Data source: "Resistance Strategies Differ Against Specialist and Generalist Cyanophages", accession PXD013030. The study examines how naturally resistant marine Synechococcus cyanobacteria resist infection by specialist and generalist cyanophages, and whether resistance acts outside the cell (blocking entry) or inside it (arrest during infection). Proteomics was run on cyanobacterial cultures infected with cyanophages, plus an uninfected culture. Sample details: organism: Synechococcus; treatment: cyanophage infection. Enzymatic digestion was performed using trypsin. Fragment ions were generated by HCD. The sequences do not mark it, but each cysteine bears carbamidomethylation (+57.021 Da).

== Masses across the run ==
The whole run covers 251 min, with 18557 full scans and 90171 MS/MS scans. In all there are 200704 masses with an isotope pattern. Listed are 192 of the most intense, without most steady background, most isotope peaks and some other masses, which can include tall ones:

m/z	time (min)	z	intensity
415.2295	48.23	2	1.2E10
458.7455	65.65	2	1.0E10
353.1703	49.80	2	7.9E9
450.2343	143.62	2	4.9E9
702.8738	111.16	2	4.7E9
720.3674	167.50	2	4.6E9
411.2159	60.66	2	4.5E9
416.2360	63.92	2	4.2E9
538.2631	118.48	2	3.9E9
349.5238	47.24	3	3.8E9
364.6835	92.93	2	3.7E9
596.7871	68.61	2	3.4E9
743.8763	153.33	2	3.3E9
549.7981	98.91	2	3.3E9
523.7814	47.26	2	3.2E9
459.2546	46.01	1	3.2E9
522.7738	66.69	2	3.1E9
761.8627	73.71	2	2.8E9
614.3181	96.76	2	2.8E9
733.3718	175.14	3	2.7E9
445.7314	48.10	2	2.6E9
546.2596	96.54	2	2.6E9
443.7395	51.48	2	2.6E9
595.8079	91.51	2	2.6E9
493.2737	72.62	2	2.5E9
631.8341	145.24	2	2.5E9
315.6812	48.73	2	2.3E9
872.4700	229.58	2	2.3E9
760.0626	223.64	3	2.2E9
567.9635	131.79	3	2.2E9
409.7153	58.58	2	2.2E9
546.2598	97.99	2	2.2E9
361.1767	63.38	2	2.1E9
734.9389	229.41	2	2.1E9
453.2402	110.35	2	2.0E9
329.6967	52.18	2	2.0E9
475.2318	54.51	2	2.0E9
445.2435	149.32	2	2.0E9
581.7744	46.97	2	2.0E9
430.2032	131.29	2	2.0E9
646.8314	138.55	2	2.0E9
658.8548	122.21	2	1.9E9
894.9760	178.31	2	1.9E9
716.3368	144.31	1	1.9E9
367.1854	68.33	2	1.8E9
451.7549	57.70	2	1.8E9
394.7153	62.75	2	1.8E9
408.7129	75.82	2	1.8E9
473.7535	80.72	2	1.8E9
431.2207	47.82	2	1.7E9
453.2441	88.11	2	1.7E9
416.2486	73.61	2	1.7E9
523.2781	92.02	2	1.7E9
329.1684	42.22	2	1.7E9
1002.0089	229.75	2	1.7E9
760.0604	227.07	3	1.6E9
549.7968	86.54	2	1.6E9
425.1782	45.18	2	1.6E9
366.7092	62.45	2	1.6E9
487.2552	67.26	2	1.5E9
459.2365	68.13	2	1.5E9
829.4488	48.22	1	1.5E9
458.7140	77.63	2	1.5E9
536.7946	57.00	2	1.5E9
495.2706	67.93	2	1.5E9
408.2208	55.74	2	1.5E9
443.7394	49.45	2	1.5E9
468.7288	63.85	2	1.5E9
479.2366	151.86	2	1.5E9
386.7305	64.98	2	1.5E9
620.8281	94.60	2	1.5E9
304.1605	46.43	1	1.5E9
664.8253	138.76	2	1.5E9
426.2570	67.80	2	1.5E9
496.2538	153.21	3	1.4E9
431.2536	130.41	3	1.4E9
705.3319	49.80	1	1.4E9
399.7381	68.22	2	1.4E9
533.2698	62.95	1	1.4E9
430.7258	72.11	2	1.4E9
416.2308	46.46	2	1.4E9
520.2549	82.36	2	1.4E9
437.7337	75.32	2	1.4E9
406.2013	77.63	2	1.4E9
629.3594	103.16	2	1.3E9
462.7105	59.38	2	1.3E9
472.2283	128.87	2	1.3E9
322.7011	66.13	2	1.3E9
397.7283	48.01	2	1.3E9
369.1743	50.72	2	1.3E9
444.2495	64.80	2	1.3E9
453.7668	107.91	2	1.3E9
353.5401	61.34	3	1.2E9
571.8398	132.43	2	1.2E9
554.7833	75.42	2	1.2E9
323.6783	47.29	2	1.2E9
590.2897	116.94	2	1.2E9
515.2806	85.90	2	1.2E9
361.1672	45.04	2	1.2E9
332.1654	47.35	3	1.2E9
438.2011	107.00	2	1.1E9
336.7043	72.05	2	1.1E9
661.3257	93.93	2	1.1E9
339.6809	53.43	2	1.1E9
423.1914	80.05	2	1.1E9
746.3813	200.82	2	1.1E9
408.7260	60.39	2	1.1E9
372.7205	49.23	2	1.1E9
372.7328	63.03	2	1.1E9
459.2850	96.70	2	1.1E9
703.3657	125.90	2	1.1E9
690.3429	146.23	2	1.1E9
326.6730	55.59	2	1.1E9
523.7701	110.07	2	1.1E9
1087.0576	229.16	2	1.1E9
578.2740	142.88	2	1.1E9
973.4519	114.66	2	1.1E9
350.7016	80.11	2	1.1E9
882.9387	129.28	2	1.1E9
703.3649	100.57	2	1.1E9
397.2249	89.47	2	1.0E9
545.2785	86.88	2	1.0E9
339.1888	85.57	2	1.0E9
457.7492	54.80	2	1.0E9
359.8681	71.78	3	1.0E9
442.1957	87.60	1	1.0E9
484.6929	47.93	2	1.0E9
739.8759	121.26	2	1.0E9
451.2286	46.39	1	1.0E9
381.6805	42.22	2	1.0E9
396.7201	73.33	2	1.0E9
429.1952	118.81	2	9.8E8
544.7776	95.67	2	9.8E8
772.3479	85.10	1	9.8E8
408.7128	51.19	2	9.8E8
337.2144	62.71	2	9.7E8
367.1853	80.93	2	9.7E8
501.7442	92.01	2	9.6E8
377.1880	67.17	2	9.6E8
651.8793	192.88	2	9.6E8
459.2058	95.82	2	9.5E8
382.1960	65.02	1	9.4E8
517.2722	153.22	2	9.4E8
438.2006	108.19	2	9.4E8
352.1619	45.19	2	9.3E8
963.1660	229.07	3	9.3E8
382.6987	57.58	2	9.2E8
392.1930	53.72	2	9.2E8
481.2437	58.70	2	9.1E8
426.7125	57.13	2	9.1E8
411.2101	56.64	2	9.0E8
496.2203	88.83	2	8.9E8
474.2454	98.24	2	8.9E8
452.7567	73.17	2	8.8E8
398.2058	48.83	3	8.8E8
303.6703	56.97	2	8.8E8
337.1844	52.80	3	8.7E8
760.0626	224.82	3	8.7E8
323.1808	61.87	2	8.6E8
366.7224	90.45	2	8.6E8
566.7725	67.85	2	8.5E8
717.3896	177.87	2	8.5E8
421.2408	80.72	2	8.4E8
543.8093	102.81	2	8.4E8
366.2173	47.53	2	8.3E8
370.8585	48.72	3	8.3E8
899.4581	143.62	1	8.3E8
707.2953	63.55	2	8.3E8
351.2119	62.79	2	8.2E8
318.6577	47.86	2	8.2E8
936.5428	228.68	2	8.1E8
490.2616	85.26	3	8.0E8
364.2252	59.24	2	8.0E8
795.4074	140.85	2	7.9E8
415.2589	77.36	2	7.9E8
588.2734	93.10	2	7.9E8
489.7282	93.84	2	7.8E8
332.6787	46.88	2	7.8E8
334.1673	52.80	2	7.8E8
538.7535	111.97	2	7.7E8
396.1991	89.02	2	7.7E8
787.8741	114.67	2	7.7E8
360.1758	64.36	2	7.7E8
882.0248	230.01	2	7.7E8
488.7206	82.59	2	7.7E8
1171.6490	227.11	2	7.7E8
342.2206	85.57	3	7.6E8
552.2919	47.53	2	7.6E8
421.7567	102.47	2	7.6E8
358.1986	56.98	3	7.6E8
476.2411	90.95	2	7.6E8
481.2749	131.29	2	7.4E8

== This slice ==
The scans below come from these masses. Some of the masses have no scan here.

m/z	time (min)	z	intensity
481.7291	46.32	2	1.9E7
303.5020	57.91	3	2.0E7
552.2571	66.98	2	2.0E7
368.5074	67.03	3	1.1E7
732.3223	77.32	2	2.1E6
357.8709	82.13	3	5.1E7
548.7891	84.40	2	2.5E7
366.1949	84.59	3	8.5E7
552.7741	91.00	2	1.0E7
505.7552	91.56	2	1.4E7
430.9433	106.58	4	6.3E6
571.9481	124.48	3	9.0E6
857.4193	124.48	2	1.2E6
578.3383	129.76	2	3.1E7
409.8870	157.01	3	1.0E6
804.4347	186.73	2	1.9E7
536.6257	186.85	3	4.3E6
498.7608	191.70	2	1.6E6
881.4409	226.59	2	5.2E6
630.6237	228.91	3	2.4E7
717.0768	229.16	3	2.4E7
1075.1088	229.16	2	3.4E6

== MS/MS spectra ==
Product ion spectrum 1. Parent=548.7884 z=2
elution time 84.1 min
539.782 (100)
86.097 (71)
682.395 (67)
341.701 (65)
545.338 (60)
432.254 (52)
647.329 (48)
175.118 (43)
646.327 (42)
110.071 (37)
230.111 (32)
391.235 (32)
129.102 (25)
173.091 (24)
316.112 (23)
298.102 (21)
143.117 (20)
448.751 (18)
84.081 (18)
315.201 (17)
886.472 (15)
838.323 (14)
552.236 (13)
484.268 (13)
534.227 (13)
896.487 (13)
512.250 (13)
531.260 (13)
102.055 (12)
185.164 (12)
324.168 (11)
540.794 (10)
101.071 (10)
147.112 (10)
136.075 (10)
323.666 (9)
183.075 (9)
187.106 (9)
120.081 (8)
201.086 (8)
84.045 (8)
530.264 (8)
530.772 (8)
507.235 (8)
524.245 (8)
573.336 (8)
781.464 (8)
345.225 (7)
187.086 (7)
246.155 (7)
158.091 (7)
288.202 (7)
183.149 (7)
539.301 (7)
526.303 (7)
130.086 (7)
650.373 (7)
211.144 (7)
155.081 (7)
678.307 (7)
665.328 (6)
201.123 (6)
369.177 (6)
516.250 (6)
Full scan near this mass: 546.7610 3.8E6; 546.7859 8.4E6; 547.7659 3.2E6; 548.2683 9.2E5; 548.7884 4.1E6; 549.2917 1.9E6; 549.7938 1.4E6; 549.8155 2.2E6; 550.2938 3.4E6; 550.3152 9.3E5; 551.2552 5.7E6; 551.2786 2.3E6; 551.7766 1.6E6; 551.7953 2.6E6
Call: EADVHLSVAR (prob. 0.99)
What each peak is:
175.118 → y1
246.155 → y2
345.225 → y3
432.254 → y4
545.338 → y5
682.395 → y6
341.701 → y6^2
781.464 → y7
391.235 → y7^2
896.487 → y8
448.751 → y8^2
484.268 → y9^2
201.086 → b2
316.112 → b3
552.236 → b5
665.328 → b6
158.091 → y1-17
183.075 → b2-18
298.102 → b3-18
534.227 → b5-18
102.055 → a1
173.091 → a2
524.245 → a5
539.782 → p-18^2
187.106 → internal SV
201.123 → internal LS
84.045 → immonium E-18
86.097 → immonium L/I
110.071 → immonium H

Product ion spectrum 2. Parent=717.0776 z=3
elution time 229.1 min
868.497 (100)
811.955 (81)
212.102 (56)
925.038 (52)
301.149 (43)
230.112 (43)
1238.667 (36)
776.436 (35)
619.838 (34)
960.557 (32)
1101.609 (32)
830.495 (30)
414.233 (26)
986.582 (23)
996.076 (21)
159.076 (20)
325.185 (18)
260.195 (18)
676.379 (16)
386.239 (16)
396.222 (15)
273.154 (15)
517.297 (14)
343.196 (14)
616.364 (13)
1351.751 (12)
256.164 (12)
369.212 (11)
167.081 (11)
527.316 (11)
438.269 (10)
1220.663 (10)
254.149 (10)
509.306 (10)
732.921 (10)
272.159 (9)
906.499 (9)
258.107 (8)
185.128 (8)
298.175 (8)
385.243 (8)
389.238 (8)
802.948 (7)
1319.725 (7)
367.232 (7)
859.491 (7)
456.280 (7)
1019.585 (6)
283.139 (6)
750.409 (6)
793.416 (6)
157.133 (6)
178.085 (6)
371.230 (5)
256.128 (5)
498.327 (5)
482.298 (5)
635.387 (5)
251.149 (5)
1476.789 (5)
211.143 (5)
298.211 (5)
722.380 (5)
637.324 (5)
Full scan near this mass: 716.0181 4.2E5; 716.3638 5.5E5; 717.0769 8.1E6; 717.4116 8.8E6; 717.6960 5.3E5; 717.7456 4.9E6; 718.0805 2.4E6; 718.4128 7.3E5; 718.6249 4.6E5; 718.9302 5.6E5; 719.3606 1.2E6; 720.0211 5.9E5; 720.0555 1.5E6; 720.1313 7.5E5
Call: no reliable match

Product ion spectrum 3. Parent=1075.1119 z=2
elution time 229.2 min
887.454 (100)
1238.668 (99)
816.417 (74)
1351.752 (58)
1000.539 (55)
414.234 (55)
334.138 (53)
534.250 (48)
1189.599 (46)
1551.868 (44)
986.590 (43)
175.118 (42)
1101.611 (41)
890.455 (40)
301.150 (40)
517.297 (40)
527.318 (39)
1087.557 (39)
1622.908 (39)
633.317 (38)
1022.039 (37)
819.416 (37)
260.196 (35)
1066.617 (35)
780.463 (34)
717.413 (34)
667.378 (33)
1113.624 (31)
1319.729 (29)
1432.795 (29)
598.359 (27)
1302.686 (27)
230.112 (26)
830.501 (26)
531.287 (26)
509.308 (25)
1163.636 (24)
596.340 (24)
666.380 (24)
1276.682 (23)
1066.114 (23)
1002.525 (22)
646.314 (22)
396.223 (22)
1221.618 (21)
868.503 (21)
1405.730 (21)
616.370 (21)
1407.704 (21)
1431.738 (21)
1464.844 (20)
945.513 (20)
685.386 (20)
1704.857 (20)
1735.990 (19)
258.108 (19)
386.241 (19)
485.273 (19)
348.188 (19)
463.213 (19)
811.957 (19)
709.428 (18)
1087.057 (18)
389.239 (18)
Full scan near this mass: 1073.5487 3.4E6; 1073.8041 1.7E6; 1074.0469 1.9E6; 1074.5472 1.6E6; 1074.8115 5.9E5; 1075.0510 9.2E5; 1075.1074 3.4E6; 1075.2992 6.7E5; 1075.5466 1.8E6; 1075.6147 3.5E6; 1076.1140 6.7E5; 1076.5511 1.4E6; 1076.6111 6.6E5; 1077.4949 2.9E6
Call: unassigned

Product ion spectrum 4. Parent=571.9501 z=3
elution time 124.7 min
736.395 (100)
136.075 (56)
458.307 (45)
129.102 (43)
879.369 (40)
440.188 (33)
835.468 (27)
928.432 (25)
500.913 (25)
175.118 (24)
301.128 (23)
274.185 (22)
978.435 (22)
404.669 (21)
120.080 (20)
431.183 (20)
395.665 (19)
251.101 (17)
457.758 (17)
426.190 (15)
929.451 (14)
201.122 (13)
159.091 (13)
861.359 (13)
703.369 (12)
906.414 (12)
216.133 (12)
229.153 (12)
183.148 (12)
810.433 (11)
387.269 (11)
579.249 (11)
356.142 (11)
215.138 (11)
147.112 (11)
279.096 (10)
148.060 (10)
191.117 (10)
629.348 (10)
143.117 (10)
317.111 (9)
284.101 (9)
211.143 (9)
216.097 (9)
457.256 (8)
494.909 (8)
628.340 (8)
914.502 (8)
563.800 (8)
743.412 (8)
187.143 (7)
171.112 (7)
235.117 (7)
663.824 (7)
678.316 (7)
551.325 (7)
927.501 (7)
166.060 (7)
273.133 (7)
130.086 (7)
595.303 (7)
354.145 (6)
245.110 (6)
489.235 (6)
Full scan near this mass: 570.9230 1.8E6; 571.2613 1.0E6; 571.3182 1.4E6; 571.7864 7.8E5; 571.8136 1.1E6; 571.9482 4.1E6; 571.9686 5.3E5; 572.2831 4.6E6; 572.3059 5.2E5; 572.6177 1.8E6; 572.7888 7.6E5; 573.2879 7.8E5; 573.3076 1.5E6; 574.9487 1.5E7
Call: YHPHGDTAVYDALVR (prob. 0.99)
What each peak is:
175.118 → y1
274.185 → y2
387.269 → y3
458.307 → y4
736.395 → y6
835.468 → y7
301.128 → b2
354.145 → b6^2
404.669 → b7^2
879.369 → b8
440.188 → b8^2
978.435 → b9
395.665 → b7-18^2
861.359 → b8-18
431.183 → b8-18^2
273.133 → a2
143.117 → internal AV-28
171.112 → internal AV
235.117 → internal HP
251.101 → internal YD-28
279.096 → internal YD
579.249 → internal PHGDTA
136.075 → immonium Y

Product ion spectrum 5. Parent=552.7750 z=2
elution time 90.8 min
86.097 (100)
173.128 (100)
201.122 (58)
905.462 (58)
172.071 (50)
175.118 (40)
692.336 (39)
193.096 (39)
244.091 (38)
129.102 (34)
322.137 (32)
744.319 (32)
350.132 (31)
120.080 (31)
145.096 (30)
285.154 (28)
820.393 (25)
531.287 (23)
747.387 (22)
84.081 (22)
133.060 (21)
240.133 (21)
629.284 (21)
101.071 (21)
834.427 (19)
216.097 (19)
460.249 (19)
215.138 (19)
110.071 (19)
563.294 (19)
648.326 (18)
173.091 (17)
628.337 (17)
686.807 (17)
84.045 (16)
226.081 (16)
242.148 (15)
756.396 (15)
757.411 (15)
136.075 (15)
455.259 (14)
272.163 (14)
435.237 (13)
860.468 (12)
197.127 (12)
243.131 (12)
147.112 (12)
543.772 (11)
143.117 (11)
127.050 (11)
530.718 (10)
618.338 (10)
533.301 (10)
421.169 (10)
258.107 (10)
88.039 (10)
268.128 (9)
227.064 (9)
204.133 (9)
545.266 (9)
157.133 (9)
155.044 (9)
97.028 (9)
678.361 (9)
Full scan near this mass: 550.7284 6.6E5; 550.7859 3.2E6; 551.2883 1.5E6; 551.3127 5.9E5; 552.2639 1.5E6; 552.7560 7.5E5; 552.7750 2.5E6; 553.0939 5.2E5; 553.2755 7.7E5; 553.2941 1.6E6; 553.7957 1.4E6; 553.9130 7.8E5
Call: GNLQEQLM[Oxidation]R (prob. 0.99)
What each peak is:
175.118 → y1
435.237 → y3
563.294 → y4
692.336 → y5
820.393 → y6
172.071 → b2
285.154 → b3
628.337 → y5-64
756.396 → y6-64
155.044 → b2-17
268.128 → b3-17
543.772 → p-18^2
84.045 → immonium E-18
86.097 → immonium L/I
101.071 → immonium Q

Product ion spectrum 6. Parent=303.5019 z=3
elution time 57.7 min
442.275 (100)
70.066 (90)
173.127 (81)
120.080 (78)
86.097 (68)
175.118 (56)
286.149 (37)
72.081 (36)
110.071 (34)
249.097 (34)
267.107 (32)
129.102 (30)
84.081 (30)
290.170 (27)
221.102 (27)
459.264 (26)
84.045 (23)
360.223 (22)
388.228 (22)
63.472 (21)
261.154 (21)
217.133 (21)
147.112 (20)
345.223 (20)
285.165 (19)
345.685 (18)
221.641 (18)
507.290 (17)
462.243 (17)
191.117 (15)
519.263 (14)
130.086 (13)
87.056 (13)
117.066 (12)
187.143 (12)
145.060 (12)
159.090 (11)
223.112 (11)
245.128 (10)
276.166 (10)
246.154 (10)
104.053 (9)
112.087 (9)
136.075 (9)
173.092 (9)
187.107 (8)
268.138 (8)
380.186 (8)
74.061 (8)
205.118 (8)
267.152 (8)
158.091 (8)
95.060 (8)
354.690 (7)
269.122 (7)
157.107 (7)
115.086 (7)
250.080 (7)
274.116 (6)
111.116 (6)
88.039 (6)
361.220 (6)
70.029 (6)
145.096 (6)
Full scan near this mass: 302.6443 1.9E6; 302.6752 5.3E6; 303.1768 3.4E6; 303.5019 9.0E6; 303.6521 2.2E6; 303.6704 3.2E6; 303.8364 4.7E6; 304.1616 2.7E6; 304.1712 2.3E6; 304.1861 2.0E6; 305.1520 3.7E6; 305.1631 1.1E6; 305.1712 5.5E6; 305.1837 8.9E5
Call: SLEHPAVR (prob. 0.99)
What each peak is:
175.118 → y1
345.223 → y3
442.275 → y4
221.641 → y4^2
290.170 → y5^2
354.690 → y6^2
157.107 → y1-18
158.091 → y1-17
345.685 → y6-18^2
173.127 → a2
249.097 → internal EH-18
267.107 → internal EH
70.066 → immonium P
72.081 → immonium V
84.045 → immonium E-18
86.097 → immonium L/I
110.071 → immonium H
112.087 → immonium R-17

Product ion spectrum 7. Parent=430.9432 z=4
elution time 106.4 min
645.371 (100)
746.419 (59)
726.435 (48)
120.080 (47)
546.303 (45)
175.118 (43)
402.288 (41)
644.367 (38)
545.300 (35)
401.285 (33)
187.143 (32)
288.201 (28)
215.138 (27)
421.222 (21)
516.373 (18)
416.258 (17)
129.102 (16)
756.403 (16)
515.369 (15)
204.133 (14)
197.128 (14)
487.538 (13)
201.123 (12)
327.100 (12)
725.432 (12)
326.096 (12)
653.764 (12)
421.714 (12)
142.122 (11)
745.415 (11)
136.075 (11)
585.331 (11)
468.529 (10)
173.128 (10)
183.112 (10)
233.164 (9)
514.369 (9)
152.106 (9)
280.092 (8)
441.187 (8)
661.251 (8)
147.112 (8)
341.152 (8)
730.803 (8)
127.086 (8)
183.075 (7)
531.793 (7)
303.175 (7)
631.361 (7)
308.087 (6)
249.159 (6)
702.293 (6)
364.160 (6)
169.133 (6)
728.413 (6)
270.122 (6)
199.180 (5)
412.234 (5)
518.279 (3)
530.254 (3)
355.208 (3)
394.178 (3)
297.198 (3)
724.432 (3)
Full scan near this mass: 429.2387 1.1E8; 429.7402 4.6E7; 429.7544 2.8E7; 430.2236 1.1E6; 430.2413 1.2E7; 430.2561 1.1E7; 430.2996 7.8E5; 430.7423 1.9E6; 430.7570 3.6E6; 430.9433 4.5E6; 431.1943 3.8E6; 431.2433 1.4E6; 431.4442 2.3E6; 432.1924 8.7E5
Call: IFGPSKDWECHCGK (prob. 0.90)
What each peak is:
147.112 → y1
204.133 → y2
364.160 → y3
661.251 → y5
653.764 → y10^2
702.293 → y11^2
468.529 → y11^3
730.803 → y12^2
487.538 → y12^3
129.102 → y1-18
233.164 → a2
120.080 → immonium F

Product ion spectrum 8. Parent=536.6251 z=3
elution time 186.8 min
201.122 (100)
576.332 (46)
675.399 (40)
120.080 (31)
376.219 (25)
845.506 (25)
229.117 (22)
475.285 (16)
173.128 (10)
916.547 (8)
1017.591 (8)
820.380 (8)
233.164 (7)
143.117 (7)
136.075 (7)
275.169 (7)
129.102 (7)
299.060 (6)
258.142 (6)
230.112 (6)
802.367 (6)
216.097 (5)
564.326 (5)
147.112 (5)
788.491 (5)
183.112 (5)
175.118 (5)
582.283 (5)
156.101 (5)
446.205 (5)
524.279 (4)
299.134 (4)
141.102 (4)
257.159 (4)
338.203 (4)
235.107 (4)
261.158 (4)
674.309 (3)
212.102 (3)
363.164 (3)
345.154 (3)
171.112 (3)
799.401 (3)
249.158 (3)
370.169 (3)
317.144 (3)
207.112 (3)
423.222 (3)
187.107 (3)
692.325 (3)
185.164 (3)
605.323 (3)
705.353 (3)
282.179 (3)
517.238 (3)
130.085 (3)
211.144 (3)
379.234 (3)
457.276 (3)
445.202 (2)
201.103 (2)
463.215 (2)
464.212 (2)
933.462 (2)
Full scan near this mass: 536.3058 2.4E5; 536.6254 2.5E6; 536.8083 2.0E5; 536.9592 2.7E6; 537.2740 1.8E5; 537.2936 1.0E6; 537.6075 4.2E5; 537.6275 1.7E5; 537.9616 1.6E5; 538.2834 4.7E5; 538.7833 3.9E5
Call: DIFSQTAGIVTVTQK (prob. 0.99)
What each peak is:
147.112 → y1
275.169 → y2
376.219 → y3
475.285 → y4
576.332 → y5
675.399 → y6
338.203 → y6^2
788.491 → y7
845.506 → y8
916.547 → y9
1017.591 → y10
229.117 → b2
463.215 → b4
692.325 → b6
820.380 → b8
933.462 → b9
129.102 → y1-18
130.085 → y1-17
257.159 → y2-18
258.142 → y2-17
457.276 → y4-18
564.326 → y11-18^2
445.202 → b4-18
674.309 → b6-18
802.367 → b8-18
201.122 → a2
143.117 → internal GI-28
171.112 → internal GI
207.112 → internal FS-28
212.102 → internal QT-18
216.097 → internal SQ
230.112 → internal QT
233.164 → internal IF-28
235.107 → internal FS
261.158 → internal IF
299.134 → internal SQT-18
317.144 → internal SQT
345.154 → internal FSQ-18
363.164 → internal FSQ
464.212 → internal FSQT
120.080 → immonium F

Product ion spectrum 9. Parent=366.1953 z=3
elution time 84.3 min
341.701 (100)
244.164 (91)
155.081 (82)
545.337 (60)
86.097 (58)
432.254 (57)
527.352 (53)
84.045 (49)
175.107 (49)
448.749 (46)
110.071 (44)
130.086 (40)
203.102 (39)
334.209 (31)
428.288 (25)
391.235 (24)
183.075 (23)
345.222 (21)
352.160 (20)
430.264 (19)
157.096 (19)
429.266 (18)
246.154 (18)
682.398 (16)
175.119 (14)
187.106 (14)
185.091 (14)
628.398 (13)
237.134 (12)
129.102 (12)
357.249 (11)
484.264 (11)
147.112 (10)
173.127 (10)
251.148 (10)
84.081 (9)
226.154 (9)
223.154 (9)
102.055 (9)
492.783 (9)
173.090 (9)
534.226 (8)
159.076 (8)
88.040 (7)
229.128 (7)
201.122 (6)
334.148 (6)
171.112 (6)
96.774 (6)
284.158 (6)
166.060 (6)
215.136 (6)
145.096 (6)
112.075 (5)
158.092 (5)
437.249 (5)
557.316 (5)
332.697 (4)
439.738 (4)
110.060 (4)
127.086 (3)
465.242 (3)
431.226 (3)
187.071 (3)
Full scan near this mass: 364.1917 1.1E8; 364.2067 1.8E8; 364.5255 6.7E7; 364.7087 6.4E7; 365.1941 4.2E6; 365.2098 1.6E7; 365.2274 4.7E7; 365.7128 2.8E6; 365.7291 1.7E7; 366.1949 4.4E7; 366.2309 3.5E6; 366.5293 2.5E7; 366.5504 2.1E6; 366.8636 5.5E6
Same neutral mass as scan 1, at another charge and at about the same time. Recurring here: scan 1's y3, y4, y5, y6, y6^2, y7^2, y8^2 and y9^2.
Call: EADVHLSVAR (prob. 0.99)
What each peak is:
175.119 → y1
246.154 → y2
345.222 → y3
432.254 → y4
545.337 → y5
682.398 → y6
341.701 → y6^2
391.235 → y7^2
448.749 → y8^2
484.264 → y9^2
158.092 → y1-17
229.128 → y2-17
332.697 → y6-18^2
439.738 → y8-18^2
183.075 → b2-18
534.226 → b5-18
102.055 → a1
173.090 → a2
159.076 → internal AD-28
171.112 → internal VA
173.127 → internal LS-28
187.071 → internal AD
187.106 → internal SV
201.122 → internal LS
223.154 → internal HL-28
237.134 → internal VH
251.148 → internal HL
352.160 → internal DVH
437.249 → internal VHLS
465.242 → internal DVHL
84.045 → immonium E-18
86.097 → immonium L/I
88.040 → immonium D
110.071 → immonium H

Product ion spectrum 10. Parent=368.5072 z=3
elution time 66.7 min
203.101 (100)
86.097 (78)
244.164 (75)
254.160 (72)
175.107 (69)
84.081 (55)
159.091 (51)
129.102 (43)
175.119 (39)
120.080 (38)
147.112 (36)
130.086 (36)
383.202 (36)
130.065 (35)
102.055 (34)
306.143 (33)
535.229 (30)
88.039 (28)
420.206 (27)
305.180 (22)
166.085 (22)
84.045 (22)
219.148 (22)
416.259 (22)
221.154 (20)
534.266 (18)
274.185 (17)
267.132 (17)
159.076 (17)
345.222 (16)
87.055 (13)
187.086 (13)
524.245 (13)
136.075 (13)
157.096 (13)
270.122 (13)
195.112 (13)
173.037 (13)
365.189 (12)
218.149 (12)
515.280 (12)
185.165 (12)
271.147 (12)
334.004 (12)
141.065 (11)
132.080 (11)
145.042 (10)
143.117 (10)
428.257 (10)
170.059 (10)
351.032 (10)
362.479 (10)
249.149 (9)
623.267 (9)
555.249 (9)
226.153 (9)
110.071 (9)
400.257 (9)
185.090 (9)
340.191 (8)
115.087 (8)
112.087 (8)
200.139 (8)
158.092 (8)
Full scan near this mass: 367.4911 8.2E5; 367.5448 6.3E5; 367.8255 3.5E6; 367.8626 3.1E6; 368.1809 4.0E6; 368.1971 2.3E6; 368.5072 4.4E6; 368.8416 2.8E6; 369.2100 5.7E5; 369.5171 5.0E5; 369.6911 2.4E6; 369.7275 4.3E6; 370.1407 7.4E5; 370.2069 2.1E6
Call: RPEWDDSAK (prob. 0.99)
What each peak is:
147.112 → y1
218.149 → y2
305.180 → y3
420.206 → y4
535.229 → y5
254.160 → b2
383.202 → b3
129.102 → y1-18
130.086 → y1-17
200.139 → y2-18
365.189 → b3-18
84.045 → immonium E-18
84.081 → immonium K-17
88.039 → immonium D
102.055 → immonium E
112.087 → immonium R-17
159.091 → immonium W

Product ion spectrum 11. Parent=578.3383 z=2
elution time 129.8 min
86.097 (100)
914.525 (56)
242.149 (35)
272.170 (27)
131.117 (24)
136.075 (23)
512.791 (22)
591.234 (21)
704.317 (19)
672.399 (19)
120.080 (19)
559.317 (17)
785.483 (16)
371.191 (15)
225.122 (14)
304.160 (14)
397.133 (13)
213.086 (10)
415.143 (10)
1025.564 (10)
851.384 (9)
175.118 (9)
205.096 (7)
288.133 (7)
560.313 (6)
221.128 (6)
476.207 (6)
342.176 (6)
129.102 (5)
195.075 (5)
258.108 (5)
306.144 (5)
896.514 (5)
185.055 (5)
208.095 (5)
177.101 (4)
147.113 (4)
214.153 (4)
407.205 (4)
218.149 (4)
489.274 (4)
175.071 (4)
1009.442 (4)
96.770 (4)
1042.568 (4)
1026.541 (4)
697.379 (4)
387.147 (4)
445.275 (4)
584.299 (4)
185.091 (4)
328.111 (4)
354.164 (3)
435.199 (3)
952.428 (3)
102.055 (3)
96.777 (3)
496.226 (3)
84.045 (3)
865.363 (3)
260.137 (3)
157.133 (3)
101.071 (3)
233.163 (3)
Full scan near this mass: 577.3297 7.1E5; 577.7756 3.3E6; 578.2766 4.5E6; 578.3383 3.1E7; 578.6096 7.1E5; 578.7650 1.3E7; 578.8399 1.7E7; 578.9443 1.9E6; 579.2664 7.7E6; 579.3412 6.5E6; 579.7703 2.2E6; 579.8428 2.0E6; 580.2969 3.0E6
Call: IQELINNIAK (prob. 0.99)
What each peak is:
147.113 → y1
218.149 → y2
445.275 → y4
559.317 → y5
672.399 → y6
785.483 → y7
914.525 → y8
242.149 → b2
371.191 → b3
129.102 → y1-18
896.514 → y8-18
1025.564 → y9-17
512.791 → y9-18^2
225.122 → b2-17
354.164 → b3-17
214.153 → a2
258.108 → internal QE
342.176 → internal INN
84.045 → immonium E-18
86.097 → immonium L/I
101.071 → immonium Q
102.055 → immonium E

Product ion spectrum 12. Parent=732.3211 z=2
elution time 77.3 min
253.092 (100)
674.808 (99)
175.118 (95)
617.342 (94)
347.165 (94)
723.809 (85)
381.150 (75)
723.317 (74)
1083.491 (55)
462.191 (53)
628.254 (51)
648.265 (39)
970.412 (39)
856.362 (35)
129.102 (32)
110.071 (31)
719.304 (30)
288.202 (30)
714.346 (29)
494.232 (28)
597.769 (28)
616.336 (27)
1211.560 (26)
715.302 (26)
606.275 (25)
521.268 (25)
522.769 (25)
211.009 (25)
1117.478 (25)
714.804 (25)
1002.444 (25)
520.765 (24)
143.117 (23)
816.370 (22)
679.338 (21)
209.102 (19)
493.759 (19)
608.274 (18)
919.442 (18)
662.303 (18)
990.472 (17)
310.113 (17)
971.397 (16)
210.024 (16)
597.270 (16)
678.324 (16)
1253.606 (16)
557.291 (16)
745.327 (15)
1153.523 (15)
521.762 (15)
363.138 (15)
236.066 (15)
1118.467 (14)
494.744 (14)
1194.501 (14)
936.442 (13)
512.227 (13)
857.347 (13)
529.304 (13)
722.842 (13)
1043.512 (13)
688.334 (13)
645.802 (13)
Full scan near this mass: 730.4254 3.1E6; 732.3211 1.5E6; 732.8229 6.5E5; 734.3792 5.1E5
Call: DHQLNHAWN[Deamidated]GDR (prob. 0.99)
What each peak is:
175.118 → y1
347.165 → y3
462.191 → y4
648.265 → y5
719.304 → y6
856.362 → y7
970.412 → y8
1083.491 → y9
1211.560 → y10
606.275 → y10^2
674.808 → y11^2
253.092 → b2
381.150 → b3
494.232 → b4
608.274 → b5
745.327 → b6
816.370 → b7
1002.444 → b8
1117.478 → b9
597.270 → y10-18^2
597.769 → y10-17^2
363.138 → b3-18
723.317 → p-18^2
723.809 → p-17^2
209.102 → internal HA
110.071 → immonium H

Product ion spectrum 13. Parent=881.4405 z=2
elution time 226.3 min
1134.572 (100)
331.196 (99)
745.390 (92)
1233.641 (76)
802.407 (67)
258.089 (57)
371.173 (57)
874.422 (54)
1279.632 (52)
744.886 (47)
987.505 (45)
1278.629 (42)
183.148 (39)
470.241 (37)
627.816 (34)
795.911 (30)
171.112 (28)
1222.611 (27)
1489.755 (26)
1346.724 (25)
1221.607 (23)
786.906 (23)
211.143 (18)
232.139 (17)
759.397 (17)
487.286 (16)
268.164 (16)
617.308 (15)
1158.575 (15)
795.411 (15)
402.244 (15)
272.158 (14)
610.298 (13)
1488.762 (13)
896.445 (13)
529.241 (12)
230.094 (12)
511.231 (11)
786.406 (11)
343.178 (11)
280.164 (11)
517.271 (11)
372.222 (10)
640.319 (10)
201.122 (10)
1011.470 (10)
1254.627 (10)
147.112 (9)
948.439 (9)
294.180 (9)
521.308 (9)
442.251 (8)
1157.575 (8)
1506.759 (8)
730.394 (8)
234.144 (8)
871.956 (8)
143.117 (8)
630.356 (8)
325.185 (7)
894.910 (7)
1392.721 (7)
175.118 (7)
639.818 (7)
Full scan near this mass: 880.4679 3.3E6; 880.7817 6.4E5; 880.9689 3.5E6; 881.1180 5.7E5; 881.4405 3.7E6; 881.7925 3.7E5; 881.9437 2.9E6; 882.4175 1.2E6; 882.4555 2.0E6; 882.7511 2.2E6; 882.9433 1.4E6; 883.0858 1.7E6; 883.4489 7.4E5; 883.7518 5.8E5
Call: SAPCIVFIDEIDAVGR (prob. 0.95)
What each peak is:
175.118 → y1
232.139 → y2
402.244 → y4
517.271 → y5
630.356 → y6
759.397 → y7
874.422 → y8
987.505 → y9
1134.572 → y10
1233.641 → y11
1346.724 → y12
1506.759 → y13
802.407 → y14^2
529.241 → b5
511.231 → b5-18
610.298 → b6-18
371.173 → internal PCI
470.241 → internal PCIV
617.308 → internal PCIVF
730.394 → internal PCIVFI

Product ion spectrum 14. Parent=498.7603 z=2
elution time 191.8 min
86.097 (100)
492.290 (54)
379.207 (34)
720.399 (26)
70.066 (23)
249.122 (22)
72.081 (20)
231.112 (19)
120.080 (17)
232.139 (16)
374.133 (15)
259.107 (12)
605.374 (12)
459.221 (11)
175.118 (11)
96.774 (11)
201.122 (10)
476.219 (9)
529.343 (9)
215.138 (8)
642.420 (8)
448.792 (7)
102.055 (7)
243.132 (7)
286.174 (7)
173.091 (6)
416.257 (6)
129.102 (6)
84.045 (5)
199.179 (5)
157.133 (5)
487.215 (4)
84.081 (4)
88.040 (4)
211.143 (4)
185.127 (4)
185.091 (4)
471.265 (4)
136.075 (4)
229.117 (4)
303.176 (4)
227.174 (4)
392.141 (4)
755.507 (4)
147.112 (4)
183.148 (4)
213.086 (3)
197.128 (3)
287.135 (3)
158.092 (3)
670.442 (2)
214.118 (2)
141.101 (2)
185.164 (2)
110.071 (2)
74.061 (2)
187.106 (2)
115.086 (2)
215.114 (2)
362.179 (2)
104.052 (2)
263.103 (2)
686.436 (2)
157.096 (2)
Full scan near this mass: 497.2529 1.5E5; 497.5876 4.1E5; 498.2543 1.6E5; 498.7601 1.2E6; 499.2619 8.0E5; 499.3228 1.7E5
Call: EFDILFGR (prob. 0.95)
What each peak is:
175.118 → y1
232.139 → y2
379.207 → y3
492.290 → y4
605.374 → y5
720.399 → y6
392.141 → b3
158.092 → y1-17
215.114 → y2-17
362.179 → y3-17
259.107 → b2-18
374.133 → b3-18
487.215 → b4-18
102.055 → a1
249.122 → a2
199.179 → internal IL-28
201.122 → internal DI-28
227.174 → internal IL
229.117 → internal DI
263.103 → internal FD
84.045 → immonium E-18
86.097 → immonium L/I
88.040 → immonium D
120.080 → immonium F

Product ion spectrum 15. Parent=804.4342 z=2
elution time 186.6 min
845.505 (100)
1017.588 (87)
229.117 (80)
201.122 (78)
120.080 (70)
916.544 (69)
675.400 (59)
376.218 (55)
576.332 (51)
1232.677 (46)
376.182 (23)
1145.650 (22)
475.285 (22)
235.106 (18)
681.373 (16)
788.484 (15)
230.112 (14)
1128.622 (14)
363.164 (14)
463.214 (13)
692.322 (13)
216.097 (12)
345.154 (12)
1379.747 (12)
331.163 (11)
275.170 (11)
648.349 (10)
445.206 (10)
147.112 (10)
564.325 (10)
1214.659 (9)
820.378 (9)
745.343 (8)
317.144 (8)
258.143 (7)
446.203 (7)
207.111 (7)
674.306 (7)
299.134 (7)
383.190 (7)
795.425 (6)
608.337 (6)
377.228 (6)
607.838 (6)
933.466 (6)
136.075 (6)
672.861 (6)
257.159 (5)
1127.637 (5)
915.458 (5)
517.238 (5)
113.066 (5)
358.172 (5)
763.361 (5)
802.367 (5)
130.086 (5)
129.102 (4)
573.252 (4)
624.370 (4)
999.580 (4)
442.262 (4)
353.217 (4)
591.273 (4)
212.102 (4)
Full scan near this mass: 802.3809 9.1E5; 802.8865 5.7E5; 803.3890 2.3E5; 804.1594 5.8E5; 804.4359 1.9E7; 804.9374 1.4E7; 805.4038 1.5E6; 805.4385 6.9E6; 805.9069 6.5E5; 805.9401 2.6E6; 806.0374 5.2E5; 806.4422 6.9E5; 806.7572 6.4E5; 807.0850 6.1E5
Same neutral mass as scan 8, in a different charge state and at about the same time. Recurring here: that scan's y3, y4, y5, y6, y7, y8, y9 and y10.
Call: DIFSQTAGIVTVTQK (prob. 0.99)
What each peak is:
147.112 → y1
275.170 → y2
376.218 → y3
475.285 → y4
576.332 → y5
675.400 → y6
788.484 → y7
845.505 → y8
916.544 → y9
1017.588 → y10
1145.650 → y11
1232.677 → y12
1379.747 → y13
229.117 → b2
376.182 → b3
463.214 → b4
591.273 → b5
692.322 → b6
763.361 → b7
820.378 → b8
933.466 → b9
129.102 → y1-18
130.086 → y1-17
257.159 → y2-18
258.143 → y2-17
999.580 → y10-18
1127.637 → y11-18
1128.622 → y11-17
564.325 → y11-18^2
607.838 → y12-18^2
681.373 → y13-18^2
358.172 → b3-18
445.206 → b4-18
674.306 → b6-18
745.343 → b7-18
802.367 → b8-18
915.458 → b9-18
201.122 → a2
795.425 → p-18^2
207.111 → internal FS-28
212.102 → internal QT-18
216.097 → internal SQ
230.112 → internal QT
235.106 → internal FS
299.134 → internal SQT-18
317.144 → internal SQT
345.154 → internal FSQ-18
363.164 → internal FSQ
120.080 → immonium F
608.337 → y12-18^2 isotope

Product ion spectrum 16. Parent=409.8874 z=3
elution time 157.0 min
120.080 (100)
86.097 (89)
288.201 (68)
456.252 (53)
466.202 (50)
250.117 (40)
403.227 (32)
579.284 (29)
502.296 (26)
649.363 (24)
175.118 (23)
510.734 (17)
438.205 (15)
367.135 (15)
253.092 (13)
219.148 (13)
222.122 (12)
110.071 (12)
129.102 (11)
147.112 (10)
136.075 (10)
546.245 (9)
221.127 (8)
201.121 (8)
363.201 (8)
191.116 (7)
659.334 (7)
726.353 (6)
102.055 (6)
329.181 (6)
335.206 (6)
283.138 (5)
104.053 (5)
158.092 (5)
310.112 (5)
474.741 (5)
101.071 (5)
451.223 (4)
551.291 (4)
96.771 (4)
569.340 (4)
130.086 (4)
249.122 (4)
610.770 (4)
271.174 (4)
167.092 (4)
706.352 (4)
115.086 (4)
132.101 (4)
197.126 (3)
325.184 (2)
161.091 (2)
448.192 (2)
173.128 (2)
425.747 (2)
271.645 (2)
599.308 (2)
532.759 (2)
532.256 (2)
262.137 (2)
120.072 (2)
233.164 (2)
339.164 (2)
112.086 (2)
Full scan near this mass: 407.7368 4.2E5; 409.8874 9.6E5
Call: DHGGVIFVDLR (prob. 0.99)
What each peak is:
175.118 → y1
288.201 → y2
403.227 → y3
502.296 → y4
649.363 → y5
325.184 → y5^2
253.092 → b2
310.112 → b3
367.135 → b4
466.202 → b5
579.284 → b6
726.353 → b7
158.092 → y1-17
271.174 → y2-17
448.192 → b5-18
438.205 → a5
551.291 → a6
86.097 → immonium L/I
110.071 → immonium H
112.086 → immonium R-17
120.080 → immonium F

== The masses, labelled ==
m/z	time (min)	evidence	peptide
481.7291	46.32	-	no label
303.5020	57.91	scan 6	SLEHPAVR
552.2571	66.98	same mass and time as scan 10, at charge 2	RPEWDDSAK
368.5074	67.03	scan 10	RPEWDDSAK
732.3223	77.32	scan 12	DHQLNHAWN[Deamidated]GDR
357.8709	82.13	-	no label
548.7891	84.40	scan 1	EADVHLSVAR
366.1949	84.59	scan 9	EADVHLSVAR
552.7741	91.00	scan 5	GNLQEQLM[Oxidation]R
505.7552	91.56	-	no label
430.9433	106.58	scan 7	IFGPSKDWECHCGK
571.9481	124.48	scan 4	YHPHGDTAVYDALVR
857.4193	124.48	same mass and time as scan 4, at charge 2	YHPHGDTAVYDALVR
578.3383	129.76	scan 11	IQELINNIAK
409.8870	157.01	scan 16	DHGGVIFVDLR
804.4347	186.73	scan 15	DIFSQTAGIVTVTQK
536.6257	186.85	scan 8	DIFSQTAGIVTVTQK
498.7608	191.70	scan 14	EFDILFGR
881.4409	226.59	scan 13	SAPCIVFIDEIDAVGR
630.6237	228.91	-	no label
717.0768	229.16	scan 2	no label
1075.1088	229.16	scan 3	no label